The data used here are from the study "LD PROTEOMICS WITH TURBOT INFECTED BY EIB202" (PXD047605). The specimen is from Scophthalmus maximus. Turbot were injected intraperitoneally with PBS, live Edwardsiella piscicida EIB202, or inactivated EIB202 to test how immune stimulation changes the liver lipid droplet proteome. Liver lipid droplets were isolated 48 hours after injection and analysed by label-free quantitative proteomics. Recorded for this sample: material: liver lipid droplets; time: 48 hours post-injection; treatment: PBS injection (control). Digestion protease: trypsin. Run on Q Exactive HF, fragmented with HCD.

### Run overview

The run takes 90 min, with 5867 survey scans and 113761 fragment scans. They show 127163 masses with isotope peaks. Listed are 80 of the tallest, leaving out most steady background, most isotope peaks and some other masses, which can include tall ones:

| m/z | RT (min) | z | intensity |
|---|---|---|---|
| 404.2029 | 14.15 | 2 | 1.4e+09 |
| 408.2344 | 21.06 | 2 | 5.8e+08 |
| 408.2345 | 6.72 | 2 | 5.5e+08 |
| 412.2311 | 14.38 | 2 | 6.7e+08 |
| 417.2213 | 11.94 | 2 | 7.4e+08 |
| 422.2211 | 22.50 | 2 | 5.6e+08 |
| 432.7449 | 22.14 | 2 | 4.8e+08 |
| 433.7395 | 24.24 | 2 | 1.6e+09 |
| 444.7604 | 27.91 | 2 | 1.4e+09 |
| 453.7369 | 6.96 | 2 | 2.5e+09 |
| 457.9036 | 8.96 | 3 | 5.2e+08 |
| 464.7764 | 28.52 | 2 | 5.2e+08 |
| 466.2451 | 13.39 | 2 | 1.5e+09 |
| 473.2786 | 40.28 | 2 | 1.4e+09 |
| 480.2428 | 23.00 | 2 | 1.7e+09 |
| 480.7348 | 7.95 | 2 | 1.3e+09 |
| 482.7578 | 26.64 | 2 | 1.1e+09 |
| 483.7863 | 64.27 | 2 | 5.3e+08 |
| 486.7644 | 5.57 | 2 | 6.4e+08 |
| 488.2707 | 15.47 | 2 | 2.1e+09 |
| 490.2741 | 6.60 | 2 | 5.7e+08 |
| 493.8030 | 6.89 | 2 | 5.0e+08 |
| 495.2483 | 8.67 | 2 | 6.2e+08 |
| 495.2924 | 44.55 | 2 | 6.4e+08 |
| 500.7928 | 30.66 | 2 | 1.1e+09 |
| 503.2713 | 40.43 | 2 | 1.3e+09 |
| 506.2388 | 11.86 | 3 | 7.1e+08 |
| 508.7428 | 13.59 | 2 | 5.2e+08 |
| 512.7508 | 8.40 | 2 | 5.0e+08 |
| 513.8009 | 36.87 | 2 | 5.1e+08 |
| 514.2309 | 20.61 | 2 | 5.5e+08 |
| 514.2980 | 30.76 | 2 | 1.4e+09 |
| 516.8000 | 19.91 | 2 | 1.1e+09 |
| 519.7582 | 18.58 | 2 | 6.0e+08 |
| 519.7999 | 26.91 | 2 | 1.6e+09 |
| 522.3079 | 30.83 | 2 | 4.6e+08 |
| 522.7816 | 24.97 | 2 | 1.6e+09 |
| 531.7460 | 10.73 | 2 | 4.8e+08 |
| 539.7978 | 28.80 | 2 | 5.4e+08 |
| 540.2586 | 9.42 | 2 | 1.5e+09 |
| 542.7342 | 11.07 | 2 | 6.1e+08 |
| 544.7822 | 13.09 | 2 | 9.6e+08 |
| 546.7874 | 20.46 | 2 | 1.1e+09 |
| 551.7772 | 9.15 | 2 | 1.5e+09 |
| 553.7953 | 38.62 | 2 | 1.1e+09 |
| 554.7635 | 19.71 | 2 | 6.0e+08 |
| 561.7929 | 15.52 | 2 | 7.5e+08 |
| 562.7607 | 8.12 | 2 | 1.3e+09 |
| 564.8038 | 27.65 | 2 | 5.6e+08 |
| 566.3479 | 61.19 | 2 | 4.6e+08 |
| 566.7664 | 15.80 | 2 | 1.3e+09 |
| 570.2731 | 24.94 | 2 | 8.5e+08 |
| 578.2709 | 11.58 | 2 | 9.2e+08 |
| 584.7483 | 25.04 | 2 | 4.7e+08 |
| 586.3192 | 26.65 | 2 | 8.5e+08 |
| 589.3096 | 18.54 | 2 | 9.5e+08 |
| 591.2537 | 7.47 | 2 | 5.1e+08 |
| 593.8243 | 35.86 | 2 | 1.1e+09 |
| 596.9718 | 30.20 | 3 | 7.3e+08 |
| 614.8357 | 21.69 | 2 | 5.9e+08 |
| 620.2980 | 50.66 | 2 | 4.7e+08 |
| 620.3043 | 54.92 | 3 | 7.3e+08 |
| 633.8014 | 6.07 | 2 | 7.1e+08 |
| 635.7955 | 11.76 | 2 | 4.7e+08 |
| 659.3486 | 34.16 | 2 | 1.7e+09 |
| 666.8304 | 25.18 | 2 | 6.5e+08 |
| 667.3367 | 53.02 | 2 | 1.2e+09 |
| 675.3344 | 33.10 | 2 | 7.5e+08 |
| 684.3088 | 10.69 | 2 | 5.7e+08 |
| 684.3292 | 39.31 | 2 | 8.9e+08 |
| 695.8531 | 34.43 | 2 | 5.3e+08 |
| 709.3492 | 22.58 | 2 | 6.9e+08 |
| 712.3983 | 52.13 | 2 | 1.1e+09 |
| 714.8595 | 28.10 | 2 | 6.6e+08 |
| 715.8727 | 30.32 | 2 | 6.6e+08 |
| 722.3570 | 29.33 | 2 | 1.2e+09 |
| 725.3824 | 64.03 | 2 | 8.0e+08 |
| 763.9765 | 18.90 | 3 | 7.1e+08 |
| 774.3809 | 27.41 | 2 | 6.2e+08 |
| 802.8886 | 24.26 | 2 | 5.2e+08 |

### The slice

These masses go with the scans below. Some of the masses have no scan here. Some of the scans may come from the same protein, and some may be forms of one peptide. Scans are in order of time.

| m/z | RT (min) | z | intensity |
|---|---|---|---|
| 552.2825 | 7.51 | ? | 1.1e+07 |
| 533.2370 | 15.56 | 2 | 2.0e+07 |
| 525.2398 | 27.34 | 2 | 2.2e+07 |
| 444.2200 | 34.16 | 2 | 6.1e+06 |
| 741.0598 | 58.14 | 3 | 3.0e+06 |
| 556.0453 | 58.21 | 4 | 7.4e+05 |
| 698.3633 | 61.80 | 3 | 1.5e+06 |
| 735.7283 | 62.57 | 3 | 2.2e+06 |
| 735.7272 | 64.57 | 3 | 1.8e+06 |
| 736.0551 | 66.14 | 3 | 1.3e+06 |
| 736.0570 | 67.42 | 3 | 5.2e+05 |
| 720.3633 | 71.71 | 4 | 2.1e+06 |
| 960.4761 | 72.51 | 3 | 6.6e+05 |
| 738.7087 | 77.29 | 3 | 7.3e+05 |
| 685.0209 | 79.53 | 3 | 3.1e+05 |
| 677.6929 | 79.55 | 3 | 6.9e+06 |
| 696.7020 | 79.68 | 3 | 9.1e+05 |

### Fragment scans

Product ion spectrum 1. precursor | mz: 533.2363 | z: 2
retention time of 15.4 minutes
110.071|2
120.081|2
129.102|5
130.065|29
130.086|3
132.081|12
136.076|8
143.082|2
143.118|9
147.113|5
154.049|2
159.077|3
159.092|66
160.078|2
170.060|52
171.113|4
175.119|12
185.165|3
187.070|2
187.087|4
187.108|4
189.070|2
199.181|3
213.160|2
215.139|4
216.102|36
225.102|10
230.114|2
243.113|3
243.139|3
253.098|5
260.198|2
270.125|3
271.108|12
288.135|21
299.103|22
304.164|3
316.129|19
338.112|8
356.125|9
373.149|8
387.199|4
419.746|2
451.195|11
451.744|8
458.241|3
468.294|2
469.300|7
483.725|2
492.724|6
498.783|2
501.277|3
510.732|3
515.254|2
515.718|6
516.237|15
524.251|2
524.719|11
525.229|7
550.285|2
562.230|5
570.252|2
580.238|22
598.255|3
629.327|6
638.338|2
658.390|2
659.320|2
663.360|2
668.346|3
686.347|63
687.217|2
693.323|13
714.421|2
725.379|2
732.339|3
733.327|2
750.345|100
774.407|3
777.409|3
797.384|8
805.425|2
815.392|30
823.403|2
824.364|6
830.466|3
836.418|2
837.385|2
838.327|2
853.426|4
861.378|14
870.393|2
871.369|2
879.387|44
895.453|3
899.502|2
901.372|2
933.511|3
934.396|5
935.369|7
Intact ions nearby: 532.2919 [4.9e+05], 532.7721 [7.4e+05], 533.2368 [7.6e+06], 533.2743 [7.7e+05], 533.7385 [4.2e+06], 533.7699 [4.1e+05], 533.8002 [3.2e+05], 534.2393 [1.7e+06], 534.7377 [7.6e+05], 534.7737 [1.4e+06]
Matched peaks:
159.092  imm. W
175.119  y1
288.135  a2
304.164  y2
316.129  b2
373.149  b3
387.199  y3-CH4SO
451.195  y3
524.719  precursor-NH3++
562.230  y4-H2O
580.238  y4
629.327  y5-CH4SO
686.347  y6-CH4SO
693.323  y5
732.339  y6-H2O
733.327  y6-NH3
750.345  y6
815.392  y7-CH4SO
861.378  y7-H2O
879.387  y7
Peptide call: WEGIEM(ox)ER (confidence 99%)

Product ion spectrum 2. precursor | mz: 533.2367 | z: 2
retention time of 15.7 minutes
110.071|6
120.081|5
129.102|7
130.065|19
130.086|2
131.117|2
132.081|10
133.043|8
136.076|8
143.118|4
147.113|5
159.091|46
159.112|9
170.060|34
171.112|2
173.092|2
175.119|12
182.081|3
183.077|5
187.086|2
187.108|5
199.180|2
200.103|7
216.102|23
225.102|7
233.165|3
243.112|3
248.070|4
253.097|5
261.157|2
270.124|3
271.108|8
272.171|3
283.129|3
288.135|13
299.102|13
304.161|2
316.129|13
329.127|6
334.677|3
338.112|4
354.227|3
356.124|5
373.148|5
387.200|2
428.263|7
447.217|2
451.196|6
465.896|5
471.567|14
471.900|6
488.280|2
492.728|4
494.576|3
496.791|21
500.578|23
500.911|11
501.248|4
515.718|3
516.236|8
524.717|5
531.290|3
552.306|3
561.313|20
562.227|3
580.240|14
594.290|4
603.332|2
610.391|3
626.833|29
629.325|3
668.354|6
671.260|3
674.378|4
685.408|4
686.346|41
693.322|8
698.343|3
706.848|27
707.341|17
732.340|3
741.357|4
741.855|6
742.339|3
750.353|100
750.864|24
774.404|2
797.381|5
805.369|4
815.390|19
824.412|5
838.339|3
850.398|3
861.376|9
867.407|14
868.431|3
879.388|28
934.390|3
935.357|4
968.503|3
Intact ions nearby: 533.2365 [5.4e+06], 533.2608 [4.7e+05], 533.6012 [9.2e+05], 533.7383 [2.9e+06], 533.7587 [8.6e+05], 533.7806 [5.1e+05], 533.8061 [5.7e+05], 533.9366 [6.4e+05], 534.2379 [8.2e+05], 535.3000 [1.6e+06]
Same precursor as scan 1 and at about the same time. Recurring here: scan 1's b3, y1, y2, y3, y4, y5, y6 and y7.
Matched peaks:
159.091  imm. W
175.119  y1
288.135  a2
304.161  y2
316.129  b2
373.148  b3
387.200  y3-CH4SO
451.196  y3
516.236  y4-CH4SO
524.717  precursor-NH3++
562.227  y4-H2O
580.240  y4
629.325  y5-CH4SO
686.346  y6-CH4SO
693.322  y5
732.340  y6-H2O
750.353  y6
815.390  y7-CH4SO
861.376  y7-H2O
879.388  y7
Peptide call: WEGIEM(ox)ER (confidence 99%)

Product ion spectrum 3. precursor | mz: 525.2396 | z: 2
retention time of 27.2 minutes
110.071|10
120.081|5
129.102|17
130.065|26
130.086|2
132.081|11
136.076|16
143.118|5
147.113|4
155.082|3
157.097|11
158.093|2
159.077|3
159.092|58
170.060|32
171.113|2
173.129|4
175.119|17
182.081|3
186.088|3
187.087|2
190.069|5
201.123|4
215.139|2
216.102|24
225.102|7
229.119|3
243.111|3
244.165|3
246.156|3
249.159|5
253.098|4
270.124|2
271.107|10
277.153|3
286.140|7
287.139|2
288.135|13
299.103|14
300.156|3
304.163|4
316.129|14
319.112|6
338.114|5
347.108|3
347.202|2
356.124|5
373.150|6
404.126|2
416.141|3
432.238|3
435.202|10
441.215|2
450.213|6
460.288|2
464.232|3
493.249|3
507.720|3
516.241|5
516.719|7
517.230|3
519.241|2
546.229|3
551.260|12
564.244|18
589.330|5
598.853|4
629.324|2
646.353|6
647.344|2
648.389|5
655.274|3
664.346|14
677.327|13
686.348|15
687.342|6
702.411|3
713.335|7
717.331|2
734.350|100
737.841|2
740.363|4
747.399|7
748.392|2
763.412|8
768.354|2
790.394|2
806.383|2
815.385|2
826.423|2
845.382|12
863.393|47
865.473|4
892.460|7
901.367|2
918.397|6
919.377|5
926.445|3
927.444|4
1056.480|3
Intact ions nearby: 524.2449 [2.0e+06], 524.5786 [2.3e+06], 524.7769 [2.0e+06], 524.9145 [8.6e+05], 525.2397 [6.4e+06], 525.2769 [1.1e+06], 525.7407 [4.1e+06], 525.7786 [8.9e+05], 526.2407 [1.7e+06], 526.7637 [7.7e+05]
Compared with scan 1, the neutral mass is about 15.99 Da lighter. Recurring here: scan 1's b2, b3, y1 and y2. Moved by the same mass: scan 1's y3 to 435.202, y4 to 564.244, y5 to 677.327, y6 to 734.350, y7 to 863.393.
Matched peaks:
143.118  internal GI-CO
158.093  y1-NH3
159.092  imm. W
171.113  internal GI
175.119  y1
288.135  a2
300.156  internal EGI
304.163  y2
316.129  b2
373.150  b3
435.202  y3
546.229  y4-H2O
564.244  y4
677.327  y5
734.350  y6
845.382  y7-H2O
863.393  y7
Peptide call: WEGIEMER (confidence 99%)

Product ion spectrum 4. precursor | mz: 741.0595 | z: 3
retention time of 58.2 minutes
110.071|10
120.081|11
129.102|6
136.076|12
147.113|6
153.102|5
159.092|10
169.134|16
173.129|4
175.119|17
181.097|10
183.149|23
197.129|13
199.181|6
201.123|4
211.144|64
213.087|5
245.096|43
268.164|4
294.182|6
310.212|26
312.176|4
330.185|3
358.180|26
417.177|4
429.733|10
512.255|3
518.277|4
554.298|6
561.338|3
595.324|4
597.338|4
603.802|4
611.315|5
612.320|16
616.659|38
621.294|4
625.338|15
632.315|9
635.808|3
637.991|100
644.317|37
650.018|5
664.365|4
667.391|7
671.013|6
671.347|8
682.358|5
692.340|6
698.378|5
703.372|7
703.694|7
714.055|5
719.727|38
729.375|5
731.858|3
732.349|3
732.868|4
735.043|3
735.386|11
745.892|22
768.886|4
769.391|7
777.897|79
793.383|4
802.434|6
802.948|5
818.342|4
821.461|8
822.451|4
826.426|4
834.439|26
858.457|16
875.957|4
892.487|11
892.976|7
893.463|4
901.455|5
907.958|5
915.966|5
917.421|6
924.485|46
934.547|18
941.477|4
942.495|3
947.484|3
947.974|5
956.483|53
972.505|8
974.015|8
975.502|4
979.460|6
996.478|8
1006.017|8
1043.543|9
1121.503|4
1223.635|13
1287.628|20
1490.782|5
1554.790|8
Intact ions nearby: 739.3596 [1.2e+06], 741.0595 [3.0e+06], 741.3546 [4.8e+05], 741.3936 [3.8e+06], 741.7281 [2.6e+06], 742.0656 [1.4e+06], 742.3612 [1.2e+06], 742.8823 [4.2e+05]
Matched peaks:
110.071  imm. H
136.076  imm. Y
169.134  internal PV-CO
175.119  y1
183.149  a2
197.129  internal PV
211.144  b2
245.096  internal PM(ox)
268.164  internal LPG
294.182  internal PVP
310.212  b3
358.180  internal PM(ox)L
429.733  y7++
512.255  internal PM(ox)LPG
554.298  b5
612.320  y11-CH4SO++
625.338  internal PM(ox)LPGL
635.808  y11-NH3++
637.991  y17+++
644.317  y11++
667.391  b6
671.013  y18+++
671.347  y18+++ isotope
692.340  y12-NH3++
719.727  precursor-CH4SO+++
729.375  y13++
735.386  precursor-NH3+++
769.391  y14-NH3++
777.897  y14++
821.461  b8
834.439  y15++
858.457  y7
875.957  y16-CH4SO++
907.958  y16++
924.485  y17-CH4SO++
934.547  b9
947.974  y17-NH3++
956.483  y17++
972.505  y8
974.015  y18-CH4SO++
1006.017  y18++
1043.543  y9
1223.635  y11-CH4SO
1287.628  y11
1490.782  y14-CH4SO
1554.790  y14
Peptide call: IPVPM(ox)LPGLPM(ox)ANHGNYIVR (confidence 99%)

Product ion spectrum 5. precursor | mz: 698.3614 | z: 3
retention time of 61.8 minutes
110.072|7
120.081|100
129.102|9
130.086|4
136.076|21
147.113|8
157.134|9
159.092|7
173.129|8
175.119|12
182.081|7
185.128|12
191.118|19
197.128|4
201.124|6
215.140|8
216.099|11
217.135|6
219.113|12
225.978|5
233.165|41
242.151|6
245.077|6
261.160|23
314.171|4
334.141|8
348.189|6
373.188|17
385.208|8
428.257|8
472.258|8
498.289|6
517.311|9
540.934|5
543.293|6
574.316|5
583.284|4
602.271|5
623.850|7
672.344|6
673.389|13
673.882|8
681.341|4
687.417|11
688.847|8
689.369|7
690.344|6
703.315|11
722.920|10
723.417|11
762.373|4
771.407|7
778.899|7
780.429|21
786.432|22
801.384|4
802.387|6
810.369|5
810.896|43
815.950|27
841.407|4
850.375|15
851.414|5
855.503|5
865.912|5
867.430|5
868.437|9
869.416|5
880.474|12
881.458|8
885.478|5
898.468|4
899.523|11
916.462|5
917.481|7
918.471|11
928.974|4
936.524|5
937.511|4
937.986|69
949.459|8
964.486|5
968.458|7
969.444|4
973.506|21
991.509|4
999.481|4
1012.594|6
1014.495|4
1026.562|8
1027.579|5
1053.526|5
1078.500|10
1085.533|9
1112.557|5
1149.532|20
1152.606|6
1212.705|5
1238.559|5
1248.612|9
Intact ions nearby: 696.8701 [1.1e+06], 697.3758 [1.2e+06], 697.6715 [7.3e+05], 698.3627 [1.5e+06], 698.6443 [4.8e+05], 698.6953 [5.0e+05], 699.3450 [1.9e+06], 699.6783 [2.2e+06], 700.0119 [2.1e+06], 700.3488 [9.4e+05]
Matched peaks: no assignments
Peptide call: unassigned

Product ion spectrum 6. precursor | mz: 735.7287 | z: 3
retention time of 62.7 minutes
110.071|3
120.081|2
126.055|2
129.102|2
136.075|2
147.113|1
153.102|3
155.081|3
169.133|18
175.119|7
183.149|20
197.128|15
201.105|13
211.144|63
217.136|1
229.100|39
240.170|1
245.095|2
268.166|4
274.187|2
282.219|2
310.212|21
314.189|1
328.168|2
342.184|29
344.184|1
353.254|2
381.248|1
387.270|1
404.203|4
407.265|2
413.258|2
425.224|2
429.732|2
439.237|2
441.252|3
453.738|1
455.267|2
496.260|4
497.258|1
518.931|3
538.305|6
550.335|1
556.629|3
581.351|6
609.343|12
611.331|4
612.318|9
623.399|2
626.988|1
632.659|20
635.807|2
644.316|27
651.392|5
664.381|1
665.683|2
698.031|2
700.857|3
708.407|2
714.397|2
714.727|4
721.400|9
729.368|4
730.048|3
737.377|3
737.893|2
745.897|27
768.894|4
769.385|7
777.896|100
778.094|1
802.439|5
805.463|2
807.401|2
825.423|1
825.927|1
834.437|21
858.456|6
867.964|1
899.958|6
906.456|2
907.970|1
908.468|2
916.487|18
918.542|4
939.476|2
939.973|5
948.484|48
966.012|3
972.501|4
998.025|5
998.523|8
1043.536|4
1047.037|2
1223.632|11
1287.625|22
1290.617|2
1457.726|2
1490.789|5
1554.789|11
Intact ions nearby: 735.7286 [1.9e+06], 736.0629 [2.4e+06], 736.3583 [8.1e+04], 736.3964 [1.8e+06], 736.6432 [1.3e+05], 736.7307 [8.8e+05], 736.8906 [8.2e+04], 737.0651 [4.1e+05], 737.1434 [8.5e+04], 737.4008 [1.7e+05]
Compared with scan 4, this peptide measures about 15.99 Da lighter. The peaks in common include scan 4's y8, y9, y11, y11++, y13++, y14, y14++ and y15++. Moved by the same mass, divided by the ion's charge: scan 4's b5 to 538.305, b6 to 651.392, b8 to 805.463, b9 to 918.542, y16++ to 899.958.
Matched peaks:
110.071  imm. H
136.075  imm. Y
155.081  internal PG
169.133  internal PV-CO
175.119  y1
183.149  a2
197.128  internal PV
201.105  internal PM-CO
211.144  b2
229.100  internal PM
245.095  internal PM(ox)
268.166  internal LPG
274.187  y2
282.219  a3
310.212  b3
328.168  internal VPM
342.184  internal PML
381.248  internal LPGL
387.270  y3
407.265  b4
425.224  internal PVPM
429.732  y7++
439.237  internal PMLP
441.252  internal VPML
496.260  internal PMLPG
538.305  b5
550.335  y4
609.343  internal PMLPGL
612.318  y11-CH4SO++
623.399  a6
632.659  y17+++
635.807  y11-NH3++
644.316  y11++
651.392  b6
664.381  y5
665.683  y18+++
698.031  y19+++
700.857  y12++
714.397  precursor-CH4SO+++
714.727  precursor-CH4SO+++ isotope
721.400  y6
729.368  y13++
730.048  precursor-NH3+++
745.897  y14-CH4SO++
769.385  y14-NH3++
777.896  y14++
802.439  y15-CH4SO++
805.463  b8
825.927  y15-NH3++
834.437  y15++
858.456  y7
867.964  y16-CH4SO++
899.958  y16++
916.487  y17-CH4SO++
918.542  b9
939.973  y17-NH3++
948.484  y17++
966.012  y18-CH4SO++
972.501  y8
998.025  y18++
998.523  y18++ isotope
1043.536  y9
1223.632  y11-CH4SO
1287.625  y11
1457.726  y13
1490.789  y14-CH4SO
1554.789  y14
Peptide call: IPVPMLPGLPM(ox)ANHGNYIVR (confidence 99%)

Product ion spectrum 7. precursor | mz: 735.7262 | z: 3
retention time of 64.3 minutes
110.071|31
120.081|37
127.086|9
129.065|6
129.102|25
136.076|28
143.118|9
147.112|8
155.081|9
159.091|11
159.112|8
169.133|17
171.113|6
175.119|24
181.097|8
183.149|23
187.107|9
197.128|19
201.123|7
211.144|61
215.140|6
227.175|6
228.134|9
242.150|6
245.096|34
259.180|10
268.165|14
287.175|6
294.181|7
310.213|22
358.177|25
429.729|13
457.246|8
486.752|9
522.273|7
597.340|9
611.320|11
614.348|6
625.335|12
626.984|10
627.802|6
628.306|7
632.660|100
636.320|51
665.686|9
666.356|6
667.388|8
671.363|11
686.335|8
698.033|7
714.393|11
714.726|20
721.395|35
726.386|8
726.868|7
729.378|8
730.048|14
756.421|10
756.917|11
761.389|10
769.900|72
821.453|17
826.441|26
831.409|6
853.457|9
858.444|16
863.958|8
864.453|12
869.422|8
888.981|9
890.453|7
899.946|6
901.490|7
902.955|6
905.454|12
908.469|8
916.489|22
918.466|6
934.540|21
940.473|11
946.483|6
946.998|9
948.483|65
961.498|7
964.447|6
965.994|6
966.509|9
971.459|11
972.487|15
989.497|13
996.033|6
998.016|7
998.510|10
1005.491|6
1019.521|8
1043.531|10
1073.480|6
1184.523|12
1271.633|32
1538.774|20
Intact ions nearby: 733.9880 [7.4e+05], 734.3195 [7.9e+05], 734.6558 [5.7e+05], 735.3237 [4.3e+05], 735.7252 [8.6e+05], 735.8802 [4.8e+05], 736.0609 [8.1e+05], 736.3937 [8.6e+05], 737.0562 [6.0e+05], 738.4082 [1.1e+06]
The same precursor as scan 6, but 2 min later. A modification may sit on another residue here, which would move the fragments between the two sites. The peaks in common include scan 6's y7++, y8, y9, y16++, y17++, y17+++, y18++ and y19+++.
Matched peaks:
110.071  imm. H
127.086  internal PG-CO
136.076  imm. Y
143.118  internal GL-CO
155.081  internal PG
169.133  internal PV-CO
171.113  internal GL
175.119  y1
183.149  a2
197.128  internal PV
211.144  b2
245.096  internal PM(ox)
268.165  internal LPG
294.181  internal PVP
310.213  b3
358.177  internal PM(ox)L
429.729  y7++
457.246  internal VPM(ox)L
486.752  y8++
522.273  y9++
625.335  internal PM(ox)LPGL
627.802  y11-NH3++
628.306  y11-NH3++ isotope
632.660  y17+++
636.320  y11++
667.388  b6
698.033  y19+++
714.393  precursor-CH4SO+++
714.726  precursor-CH4SO+++ isotope
721.395  y6
730.048  precursor-NH3+++
761.389  y14-NH3++
769.900  y14++
821.453  b8
826.441  y15++
858.444  y7
899.946  y16++
916.489  y17-CH4SO++
934.540  b9
948.483  y17++
966.509  b18++
972.487  y8
989.497  y18-NH3++
998.016  y18++
998.510  y18++ isotope
1043.531  y9
1271.633  y11
1538.774  y14
Peptide call: IPVPM(ox)LPGLPMANHGNYIVR (confidence 99%)

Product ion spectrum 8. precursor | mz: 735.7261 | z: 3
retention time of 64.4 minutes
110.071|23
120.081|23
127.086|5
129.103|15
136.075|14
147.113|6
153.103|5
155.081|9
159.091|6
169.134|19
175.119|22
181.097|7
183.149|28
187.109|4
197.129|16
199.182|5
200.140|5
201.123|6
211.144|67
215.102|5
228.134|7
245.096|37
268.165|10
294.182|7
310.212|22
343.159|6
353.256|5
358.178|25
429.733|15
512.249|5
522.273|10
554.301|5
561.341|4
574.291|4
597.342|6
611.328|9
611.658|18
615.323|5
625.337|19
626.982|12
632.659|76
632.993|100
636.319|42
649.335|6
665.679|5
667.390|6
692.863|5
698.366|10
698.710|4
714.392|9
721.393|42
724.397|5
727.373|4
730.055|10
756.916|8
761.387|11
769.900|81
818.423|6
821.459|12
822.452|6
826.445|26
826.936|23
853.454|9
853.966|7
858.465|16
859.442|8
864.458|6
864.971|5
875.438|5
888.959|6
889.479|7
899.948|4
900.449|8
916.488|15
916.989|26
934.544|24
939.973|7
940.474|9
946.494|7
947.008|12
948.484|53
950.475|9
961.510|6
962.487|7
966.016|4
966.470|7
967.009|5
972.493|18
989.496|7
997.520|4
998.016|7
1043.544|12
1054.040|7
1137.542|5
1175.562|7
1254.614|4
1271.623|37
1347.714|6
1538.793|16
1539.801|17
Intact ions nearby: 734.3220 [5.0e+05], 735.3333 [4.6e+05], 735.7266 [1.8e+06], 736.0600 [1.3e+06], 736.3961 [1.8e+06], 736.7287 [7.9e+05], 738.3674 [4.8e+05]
Same precursor as scan 7 and at about the same time. The peaks in common include scan 7's y11++, y14, y14++, y15++, y16++, y17++, y17+++ and y18++.
Matched peaks:
110.071  imm. H
127.086  internal PG-CO
136.075  imm. Y
155.081  internal PG
169.134  internal PV-CO
175.119  y1
183.149  a2
197.129  internal PV
211.144  b2
245.096  internal PM(ox)
268.165  internal LPG
294.182  internal PVP
310.212  b3
358.178  internal PM(ox)L
429.733  y7++
522.273  y9++
554.301  b5
625.337  internal PM(ox)LPGL
632.659  y17+++
632.993  y17+++ isotope
636.319  y11++
665.679  y18+++
667.390  b6
692.863  y12++
714.392  precursor-CH4SO+++
721.393  y6
730.055  precursor-NH3+++
761.387  y14-NH3++
769.900  y14++
821.459  b8
826.445  y15++
858.465  y7
899.948  y16++
900.449  y16++ isotope
916.488  y17-CH4SO++
916.989  y17-CH4SO++ isotope
934.544  b9
939.973  y17-NH3++
940.474  y17-NH3++ isotope
948.484  y17++
966.016  y18-CH4SO++
972.493  y8
989.496  y18-NH3++
998.016  y18++
1043.544  y9
1254.614  y11-NH3
1271.623  y11
1347.714  b13
1538.793  y14
1539.801  y14 isotope
Peptide call: IPVPM(ox)LPGLPMANHGNYIVR (confidence 99%)

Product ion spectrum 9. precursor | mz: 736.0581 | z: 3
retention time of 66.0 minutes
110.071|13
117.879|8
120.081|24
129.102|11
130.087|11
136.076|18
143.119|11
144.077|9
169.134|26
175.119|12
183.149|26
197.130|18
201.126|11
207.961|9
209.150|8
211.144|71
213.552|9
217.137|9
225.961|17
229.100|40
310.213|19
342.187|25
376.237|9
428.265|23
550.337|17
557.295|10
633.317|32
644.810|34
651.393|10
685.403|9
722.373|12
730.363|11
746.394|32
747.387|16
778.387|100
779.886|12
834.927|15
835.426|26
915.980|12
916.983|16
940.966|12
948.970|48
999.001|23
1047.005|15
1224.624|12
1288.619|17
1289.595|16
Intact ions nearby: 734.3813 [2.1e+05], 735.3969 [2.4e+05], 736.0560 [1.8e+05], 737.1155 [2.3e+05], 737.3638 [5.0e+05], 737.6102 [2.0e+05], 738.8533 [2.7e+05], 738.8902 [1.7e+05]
Compared with scan 6, this peptide measures about 0.99 Da heavier. The peaks in common include scan 6's b2, b3, b6, y1 and y4. Moved by the same mass, divided by the ion's charge: scan 6's y6 to 722.373, y11 to 1288.619, y11++ to 644.810, y14++ to 778.387, y15++ to 834.927.
Matched peaks:
110.071  imm. H
136.076  imm. Y
169.134  internal PV-CO
175.119  y1
183.149  a2
197.130  internal PV
211.144  b2
229.100  internal PM
310.213  b3
342.187  internal PML
550.337  y4
644.810  y11++
651.393  b6
722.373  y6
778.387  y14++
834.927  y15++
835.426  y15++ isotope
916.983  y17-CH4SO++
948.970  y17++
1288.619  y11
Peptide call: IPVPMLPGLPM(ox)ANHGN(deam)YIVR (confidence 80%)

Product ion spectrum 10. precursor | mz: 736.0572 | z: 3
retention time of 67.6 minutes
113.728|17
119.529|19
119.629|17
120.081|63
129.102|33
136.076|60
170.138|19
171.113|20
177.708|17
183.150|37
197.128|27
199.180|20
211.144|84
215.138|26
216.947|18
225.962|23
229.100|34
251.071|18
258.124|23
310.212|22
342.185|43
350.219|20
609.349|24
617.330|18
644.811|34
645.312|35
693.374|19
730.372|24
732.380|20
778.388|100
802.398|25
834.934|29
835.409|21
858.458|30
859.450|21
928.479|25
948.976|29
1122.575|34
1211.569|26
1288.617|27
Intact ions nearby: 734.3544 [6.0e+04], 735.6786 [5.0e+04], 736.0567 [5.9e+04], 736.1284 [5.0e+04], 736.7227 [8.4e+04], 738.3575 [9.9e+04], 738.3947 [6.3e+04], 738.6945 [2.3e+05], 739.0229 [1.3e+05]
Compared with scan 6, the neutral mass is about 0.99 Da heavier. The peaks in common include that scan's b2, b3 and y7. Shifted by that mass, divided by the ion's charge: that scan's y11 to 1288.617, y11++ to 644.811, y14++ to 778.388, y15++ to 834.934, y17++ to 948.976.
Matched peaks:
136.076  imm. Y
183.150  a2
211.144  b2
310.212  b3
342.185  internal PML
644.811  y11++
645.312  y11++ isotope
730.372  precursor-NH3+++
778.388  y14++
834.934  y15++
858.458  y7
948.976  y17++
1288.617  y11
Peptide call: IPVPMLPGLPM(ox)AN(deam)HGNYIVR (confidence 70%) or IPVPMLPGLPM(ox)ANHGN(deam)YIVR (confidence 15%)

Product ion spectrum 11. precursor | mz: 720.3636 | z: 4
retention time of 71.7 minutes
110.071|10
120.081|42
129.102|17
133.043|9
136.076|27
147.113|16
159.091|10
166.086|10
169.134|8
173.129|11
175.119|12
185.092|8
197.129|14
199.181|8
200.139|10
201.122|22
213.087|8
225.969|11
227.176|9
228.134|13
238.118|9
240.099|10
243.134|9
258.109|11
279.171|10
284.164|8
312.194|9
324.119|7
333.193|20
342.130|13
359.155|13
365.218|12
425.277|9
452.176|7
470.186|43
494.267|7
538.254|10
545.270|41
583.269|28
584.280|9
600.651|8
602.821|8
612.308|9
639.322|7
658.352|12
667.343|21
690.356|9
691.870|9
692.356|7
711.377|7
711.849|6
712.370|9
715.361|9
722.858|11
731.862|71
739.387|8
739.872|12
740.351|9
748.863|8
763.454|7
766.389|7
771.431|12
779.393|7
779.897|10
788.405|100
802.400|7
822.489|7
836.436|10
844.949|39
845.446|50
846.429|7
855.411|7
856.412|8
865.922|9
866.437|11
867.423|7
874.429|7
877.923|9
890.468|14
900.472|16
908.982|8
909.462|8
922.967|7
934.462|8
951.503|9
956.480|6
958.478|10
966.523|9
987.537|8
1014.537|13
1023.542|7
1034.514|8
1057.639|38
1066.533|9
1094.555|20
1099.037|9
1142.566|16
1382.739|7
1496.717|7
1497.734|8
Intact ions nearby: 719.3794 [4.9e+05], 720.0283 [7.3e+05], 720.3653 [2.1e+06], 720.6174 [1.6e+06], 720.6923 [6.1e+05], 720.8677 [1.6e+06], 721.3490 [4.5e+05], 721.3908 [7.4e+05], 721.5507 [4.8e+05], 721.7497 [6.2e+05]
Matched peaks:
110.071  imm. H
129.102  y1-H2O
133.043  imm. C(cam)
147.113  y1
159.091  imm. W
333.193  y2
545.270  y4
658.352  y5
691.870  y12++
740.351  b15-NH3++
748.863  b15++
766.389  b8
771.431  y6
867.423  b18-H2O++
900.472  y7
1014.537  y8
1023.542  b11
1094.555  b12
1099.037  y20-NH3++
1382.739  y12
1496.717  b15
Peptide call: ASQIGAHTLSGAC(cam)LEPSALNELIPDWK (confidence 90%)

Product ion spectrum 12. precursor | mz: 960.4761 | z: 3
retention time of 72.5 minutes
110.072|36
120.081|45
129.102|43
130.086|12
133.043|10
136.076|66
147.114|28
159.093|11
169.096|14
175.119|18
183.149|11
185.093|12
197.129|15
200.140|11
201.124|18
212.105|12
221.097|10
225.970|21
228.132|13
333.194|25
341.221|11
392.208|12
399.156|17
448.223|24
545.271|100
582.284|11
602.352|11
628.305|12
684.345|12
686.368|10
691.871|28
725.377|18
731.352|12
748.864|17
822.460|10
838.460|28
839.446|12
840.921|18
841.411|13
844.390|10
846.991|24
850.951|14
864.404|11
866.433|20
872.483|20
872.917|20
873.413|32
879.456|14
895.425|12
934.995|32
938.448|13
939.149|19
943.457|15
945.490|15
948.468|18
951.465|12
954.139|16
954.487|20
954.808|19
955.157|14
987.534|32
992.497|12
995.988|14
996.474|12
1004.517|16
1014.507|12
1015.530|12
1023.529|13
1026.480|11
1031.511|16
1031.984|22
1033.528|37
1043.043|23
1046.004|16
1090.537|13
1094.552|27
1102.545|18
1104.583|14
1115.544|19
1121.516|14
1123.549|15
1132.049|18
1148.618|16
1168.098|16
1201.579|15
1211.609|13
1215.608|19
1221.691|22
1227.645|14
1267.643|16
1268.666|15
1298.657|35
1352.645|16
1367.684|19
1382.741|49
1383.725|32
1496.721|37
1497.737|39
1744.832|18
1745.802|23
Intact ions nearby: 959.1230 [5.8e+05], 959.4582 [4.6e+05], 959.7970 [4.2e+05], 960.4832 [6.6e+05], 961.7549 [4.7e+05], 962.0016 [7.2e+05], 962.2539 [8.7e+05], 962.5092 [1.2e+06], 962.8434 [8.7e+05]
Matched peaks:
110.072  imm. H
129.102  y1-H2O
130.086  y1-NH3
133.043  imm. C(cam)
147.114  y1
159.093  imm. W
333.194  y2
448.223  y3
545.271  y4
684.345  b14++
691.871  y12++
748.864  b15++
879.456  b9
948.468  y17-NH3++
954.139  precursor-H2O+++
954.487  precursor-NH3+++
1014.507  y8
1023.529  b11
1046.004  b21-NH3++
1094.552  b12
1102.545  b22-NH3++
1211.609  y22++
1267.643  y11-H2O
1268.666  y11-NH3
1367.684  b14
1382.741  y12
1496.721  b15
Peptide call: ASQIGAHTLSGAC(cam)LEPSALNELIPDWK at M+1 (confidence 65%) or ASQIGAHTLSGAC(cam)LEPSALN(deam)ELIPDWK (confidence 20%)

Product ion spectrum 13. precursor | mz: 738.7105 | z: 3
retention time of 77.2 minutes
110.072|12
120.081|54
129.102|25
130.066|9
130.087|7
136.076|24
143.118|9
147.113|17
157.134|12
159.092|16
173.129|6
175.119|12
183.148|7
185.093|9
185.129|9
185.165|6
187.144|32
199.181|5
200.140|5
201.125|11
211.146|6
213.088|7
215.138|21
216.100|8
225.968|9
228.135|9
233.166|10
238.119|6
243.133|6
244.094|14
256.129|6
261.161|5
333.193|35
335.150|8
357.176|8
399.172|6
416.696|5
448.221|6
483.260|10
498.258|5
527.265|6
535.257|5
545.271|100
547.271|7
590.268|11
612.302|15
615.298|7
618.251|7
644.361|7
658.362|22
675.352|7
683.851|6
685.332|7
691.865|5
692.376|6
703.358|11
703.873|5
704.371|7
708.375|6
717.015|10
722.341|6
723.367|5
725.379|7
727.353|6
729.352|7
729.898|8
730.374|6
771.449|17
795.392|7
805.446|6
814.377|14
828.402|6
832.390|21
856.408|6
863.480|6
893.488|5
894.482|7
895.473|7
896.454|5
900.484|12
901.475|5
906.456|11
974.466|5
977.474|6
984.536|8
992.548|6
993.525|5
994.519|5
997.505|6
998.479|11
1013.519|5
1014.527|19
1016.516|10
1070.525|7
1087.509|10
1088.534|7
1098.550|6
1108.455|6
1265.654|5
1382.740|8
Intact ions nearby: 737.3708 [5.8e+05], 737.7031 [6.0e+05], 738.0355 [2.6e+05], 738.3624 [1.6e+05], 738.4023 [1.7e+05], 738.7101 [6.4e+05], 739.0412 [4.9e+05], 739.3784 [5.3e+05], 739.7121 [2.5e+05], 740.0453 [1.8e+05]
Relative to scan 11, the neutral mass is about 664.32 Da lighter. Shared peaks include scan 11's y2, y4, y5, y6, y7, y8, y12 and y12++. Shifted by that mass: scan 11's b15 to 832.390 (b8 here).
Matched peaks:
129.102  y1-H2O
130.087  y1-NH3
147.113  y1
157.134  internal AL-CO
159.092  imm. W
173.129  internal LS-CO
183.148  internal IP-CO
185.093  internal PS
185.129  internal AL
187.144  a2
200.140  internal LN-CO
201.125  internal LS
211.146  internal IP
213.088  internal PD
215.138  b2
216.100  y3-NH3++
228.135  internal LN
238.119  internal PSA-H2O
243.133  internal LE
244.094  internal NE
256.129  internal PSA
333.193  y2
357.176  internal LNE
448.221  y3
483.260  internal PSALN
527.265  y4-H2O
545.271  y4
590.268  b6
612.302  internal PSALNE
658.362  y5
675.352  a7
685.332  b7-H2O
691.865  y12++
703.358  b7
771.449  y6
814.377  b8-H2O
832.390  b8
900.484  y7
997.505  y8-NH3
998.479  b10-H2O
1014.527  y8
1087.509  b11
1382.740  y12
Peptide call: TLSGAC(cam)LEPSALNELIPDWK (confidence 99%)

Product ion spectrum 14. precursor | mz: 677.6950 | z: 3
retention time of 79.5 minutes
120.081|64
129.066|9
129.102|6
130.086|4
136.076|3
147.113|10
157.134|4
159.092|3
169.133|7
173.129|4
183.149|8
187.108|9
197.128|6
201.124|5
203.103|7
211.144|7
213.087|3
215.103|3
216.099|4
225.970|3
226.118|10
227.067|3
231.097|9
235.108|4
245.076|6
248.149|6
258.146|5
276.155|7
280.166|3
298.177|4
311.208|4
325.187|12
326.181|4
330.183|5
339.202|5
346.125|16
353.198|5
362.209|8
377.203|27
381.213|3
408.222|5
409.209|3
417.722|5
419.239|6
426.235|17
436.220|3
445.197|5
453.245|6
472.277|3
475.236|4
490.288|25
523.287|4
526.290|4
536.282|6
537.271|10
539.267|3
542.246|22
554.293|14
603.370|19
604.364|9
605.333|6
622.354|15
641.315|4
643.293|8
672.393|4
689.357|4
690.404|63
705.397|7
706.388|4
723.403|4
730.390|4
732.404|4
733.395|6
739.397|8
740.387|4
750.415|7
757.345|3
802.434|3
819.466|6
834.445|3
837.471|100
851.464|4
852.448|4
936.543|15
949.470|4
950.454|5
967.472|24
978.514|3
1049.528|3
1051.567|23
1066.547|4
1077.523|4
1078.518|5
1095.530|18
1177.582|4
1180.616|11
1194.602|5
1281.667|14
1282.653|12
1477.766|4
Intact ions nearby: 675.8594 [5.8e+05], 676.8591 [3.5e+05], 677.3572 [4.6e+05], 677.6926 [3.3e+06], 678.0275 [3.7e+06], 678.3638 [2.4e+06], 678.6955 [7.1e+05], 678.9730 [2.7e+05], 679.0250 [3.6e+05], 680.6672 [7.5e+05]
Matched peaks:
120.081  imm. F
129.066  b2
129.102  y1-H2O
130.086  y1-NH3
147.113  y1
169.133  internal PV-CO
173.129  internal VT-CO
183.149  internal PL-CO
187.108  internal DV-CO
197.128  internal PV
201.124  internal VT
203.103  internal TE-CO
211.144  internal PL
213.087  internal TE-H2O
215.103  internal DV
216.099  internal NT
226.118  b3
227.067  internal ED-H2O
231.097  internal TE
235.108  internal FS
245.076  internal ED
258.146  y2-H2O
276.155  y2
280.166  internal TPV-H2O
298.177  internal TPV
311.208  a4
325.187  internal PLN
339.202  b4
346.125  internal TED
377.203  y3
419.239  y7++
426.235  internal PLNT
436.220  b5-NH3
453.245  b5
472.277  y4-H2O
490.288  y4
523.287  internal PLNTP
526.290  y9++
536.282  b6-H2O
537.271  b6-NH3
542.246  internal PVTED
554.293  b6
603.370  y5
622.354  internal PLNTPV
641.315  internal PVTEDV
672.393  y6-H2O
690.404  y6
730.390  y13-H2O++
732.404  b8-H2O
733.395  b8-NH3
739.397  y13++
750.415  b8
819.466  y7-H2O
834.445  b9-NH3
837.471  y7
851.464  b9
936.543  y8
978.514  y18-H2O++
1051.567  y9
1077.523  b11-H2O
1078.518  b11-NH3
1095.530  b11
1177.582  b12-NH3
1180.616  y10
1194.602  b12
1281.667  y11
1477.766  y13
Peptide call: GAPLNTPVTEDVFSILTEK (confidence 99%)

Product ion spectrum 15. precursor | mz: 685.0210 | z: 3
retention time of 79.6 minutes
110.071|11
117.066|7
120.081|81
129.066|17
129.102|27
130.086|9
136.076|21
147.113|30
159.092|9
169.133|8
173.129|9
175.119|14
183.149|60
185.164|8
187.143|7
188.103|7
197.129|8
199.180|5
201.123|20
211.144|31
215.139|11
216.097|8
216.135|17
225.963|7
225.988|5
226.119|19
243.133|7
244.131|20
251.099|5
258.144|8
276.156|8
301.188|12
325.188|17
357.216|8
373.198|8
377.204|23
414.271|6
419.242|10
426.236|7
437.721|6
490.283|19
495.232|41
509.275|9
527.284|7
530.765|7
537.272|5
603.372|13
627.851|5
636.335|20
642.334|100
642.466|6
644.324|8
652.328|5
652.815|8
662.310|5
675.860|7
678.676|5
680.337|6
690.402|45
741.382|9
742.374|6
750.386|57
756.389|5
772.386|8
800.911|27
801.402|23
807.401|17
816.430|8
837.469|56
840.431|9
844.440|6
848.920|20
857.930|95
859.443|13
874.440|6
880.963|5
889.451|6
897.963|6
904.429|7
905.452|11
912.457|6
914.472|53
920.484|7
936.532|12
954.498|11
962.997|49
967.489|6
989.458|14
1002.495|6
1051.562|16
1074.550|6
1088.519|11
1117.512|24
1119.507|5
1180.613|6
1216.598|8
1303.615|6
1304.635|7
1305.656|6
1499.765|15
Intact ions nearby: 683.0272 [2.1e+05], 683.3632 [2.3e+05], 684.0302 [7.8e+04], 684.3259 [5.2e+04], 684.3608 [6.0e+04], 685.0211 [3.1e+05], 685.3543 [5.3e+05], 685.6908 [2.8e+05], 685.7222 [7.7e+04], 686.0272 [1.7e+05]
Against scan 14, this peptide measures about 21.98 Da heavier. The peaks in common include scan 14's y3, y4, y5, y6, y7, y7++, y8 and y9. Shifted by that mass, divided by the ion's charge: scan 14's b11 to 1117.512, b12 to 1216.598, y13 to 1499.765, y13++ to 750.386.
Matched peaks:
120.081  imm. F
129.066  b2
129.102  y1-H2O
130.086  y1-NH3
147.113  y1
169.133  internal PV-CO
173.129  internal VT-CO
183.149  internal PL-CO
187.143  internal LT-CO
188.103  internal NT-CO
197.129  internal PV
201.123  internal VT
211.144  internal PL
215.139  internal LT
216.097  internal NT
226.119  b3
258.144  y2-H2O
276.156  y2
325.188  internal PLN
377.204  y3
419.242  y7++
426.236  internal PLNT
490.283  y4
537.272  b6-NH3
603.372  y5
642.334  y17+++
652.328  y11++
690.402  y6
741.382  y13-H2O++
750.386  y13++
800.911  y14++
837.469  y7
848.920  y15-H2O++
857.930  y15++
905.452  y16-H2O++
914.472  y16++
936.532  y8
954.498  y17-NH3++
962.997  y17++
1002.495  b10
1051.562  y9
1117.512  b11
1216.598  b12
1499.765  y13
Peptide call: GAPLNTPVTEDVFSILTEK, carrying a sodium ion in place of a proton (+21.982 Da) at an undetermined site (confidence 90%)

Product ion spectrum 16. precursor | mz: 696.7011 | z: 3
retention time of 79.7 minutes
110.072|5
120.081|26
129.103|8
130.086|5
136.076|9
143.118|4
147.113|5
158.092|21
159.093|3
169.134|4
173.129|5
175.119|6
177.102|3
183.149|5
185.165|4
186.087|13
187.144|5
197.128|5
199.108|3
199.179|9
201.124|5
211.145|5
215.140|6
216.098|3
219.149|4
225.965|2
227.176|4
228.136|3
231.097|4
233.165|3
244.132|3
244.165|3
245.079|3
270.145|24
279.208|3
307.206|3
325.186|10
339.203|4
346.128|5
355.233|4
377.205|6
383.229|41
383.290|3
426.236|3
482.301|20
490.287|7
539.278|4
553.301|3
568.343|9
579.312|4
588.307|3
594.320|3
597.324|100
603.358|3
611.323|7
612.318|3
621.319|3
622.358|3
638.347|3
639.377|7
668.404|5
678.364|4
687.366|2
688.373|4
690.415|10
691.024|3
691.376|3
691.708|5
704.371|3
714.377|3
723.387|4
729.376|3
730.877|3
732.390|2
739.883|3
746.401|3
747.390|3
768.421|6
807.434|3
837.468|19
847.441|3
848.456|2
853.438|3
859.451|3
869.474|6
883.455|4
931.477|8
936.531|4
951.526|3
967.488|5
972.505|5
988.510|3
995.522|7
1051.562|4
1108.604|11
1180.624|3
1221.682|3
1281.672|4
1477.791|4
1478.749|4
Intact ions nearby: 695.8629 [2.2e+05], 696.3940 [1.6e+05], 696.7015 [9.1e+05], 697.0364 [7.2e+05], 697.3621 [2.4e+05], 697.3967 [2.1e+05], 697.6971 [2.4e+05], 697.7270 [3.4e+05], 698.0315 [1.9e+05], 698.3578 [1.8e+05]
Against scan 14, this peptide measures about 57.02 Da heavier. Recurring here: that scan's y4, y6, y7, y8, y9, y10, y11 and y13. Shifted by that mass: that scan's b2 to 186.087, b6 to 611.323, b8 to 807.434.
Matched peaks:
120.081  imm. F
129.103  y1-H2O
130.086  y1-NH3
147.113  y1
158.092  a2
186.087  b2
325.186  internal PLN
346.128  internal TED
377.205  y3
426.236  internal PLNT
490.287  y4
611.323  b6
622.358  internal PLNTPV
690.415  y6
691.024  precursor-NH3+++
730.877  y13-NH3++
807.434  b8
837.468  y7
936.531  y8
1051.562  y9
1180.624  y10
1281.672  y11
1477.791  y13
Peptide call: (cam)-GAPLNTPVTEDVFSILTEK (confidence 75%)

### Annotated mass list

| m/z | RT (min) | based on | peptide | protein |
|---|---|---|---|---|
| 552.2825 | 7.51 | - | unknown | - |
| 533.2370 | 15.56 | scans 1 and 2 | WEGIEM(ox)ER | Electron transfer flavoprotein-ubiquinone oxidoreductase (A0A2U9C576) |
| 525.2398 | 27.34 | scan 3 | WEGIEMER | Electron transfer flavoprotein-ubiquinone oxidoreductase (A0A2U9C576) |
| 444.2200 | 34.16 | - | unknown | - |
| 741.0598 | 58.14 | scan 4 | IPVPM(ox)LPGLPM(ox)ANHGNYIVR | Electron transfer flavoprotein-ubiquinone oxidoreductase (A0A2U9C576) |
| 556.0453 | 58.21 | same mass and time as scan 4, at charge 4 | IPVPM(ox)LPGLPM(ox)ANHGNYIVR | Electron transfer flavoprotein-ubiquinone oxidoreductase (A0A2U9C576) |
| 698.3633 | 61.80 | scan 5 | unknown | - |
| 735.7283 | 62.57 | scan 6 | IPVPMLPGLPM(ox)ANHGNYIVR | Electron transfer flavoprotein-ubiquinone oxidoreductase (A0A2U9C576) |
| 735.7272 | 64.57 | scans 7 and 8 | IPVPM(ox)LPGLPMANHGNYIVR | Electron transfer flavoprotein-ubiquinone oxidoreductase (A0A2U9C576) |
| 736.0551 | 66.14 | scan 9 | IPVPMLPGLPM(ox)ANHGN(deam)YIVR (uncertain) | Electron transfer flavoprotein-ubiquinone oxidoreductase (A0A2U9C576), if the peptide is right |
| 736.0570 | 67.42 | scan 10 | IPVPMLPGLPM(ox)AN(deam)HGNYIVR (site uncertain) | Electron transfer flavoprotein-ubiquinone oxidoreductase (A0A2U9C576) |
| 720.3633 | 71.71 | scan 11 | ASQIGAHTLSGAC(cam)LEPSALNELIPDWK | Electron transfer flavoprotein-ubiquinone oxidoreductase (A0A2U9C576) |
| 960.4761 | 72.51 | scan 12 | ASQIGAHTLSGAC(cam)LEPSALNELIPDWK at M+1 (uncertain) | Electron transfer flavoprotein-ubiquinone oxidoreductase (A0A2U9C576) |
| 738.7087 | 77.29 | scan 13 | TLSGAC(cam)LEPSALNELIPDWK | Electron transfer flavoprotein-ubiquinone oxidoreductase (A0A2U9C576) |
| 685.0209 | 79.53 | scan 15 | GAPLNTPVTEDVFSILTEK and a sodium ion in place of a proton (+21.982 Da), position not fixed by the fragments | Electron transfer flavoprotein-ubiquinone oxidoreductase (A0A2U9C576) |
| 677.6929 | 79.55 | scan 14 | GAPLNTPVTEDVFSILTEK | Electron transfer flavoprotein-ubiquinone oxidoreductase (A0A2U9C576) |
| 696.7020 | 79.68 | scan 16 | (cam)-GAPLNTPVTEDVFSILTEK (uncertain) | Electron transfer flavoprotein-ubiquinone oxidoreductase (A0A2U9C576), if the peptide is right |

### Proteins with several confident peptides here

- Scans 1, 2, 3, 4, 6, 7, 8, 10, 11, 12, 13, 14 and 15: 5 peptides of Electron transfer flavoprotein-ubiquinone oxidoreductase (SMAX5B_019226, A0A2U9C576). These scans cover residues 92-99, 141-167, 170-188 and 191-210 of its 652 residues. Scans 9 and 16 may belong here too.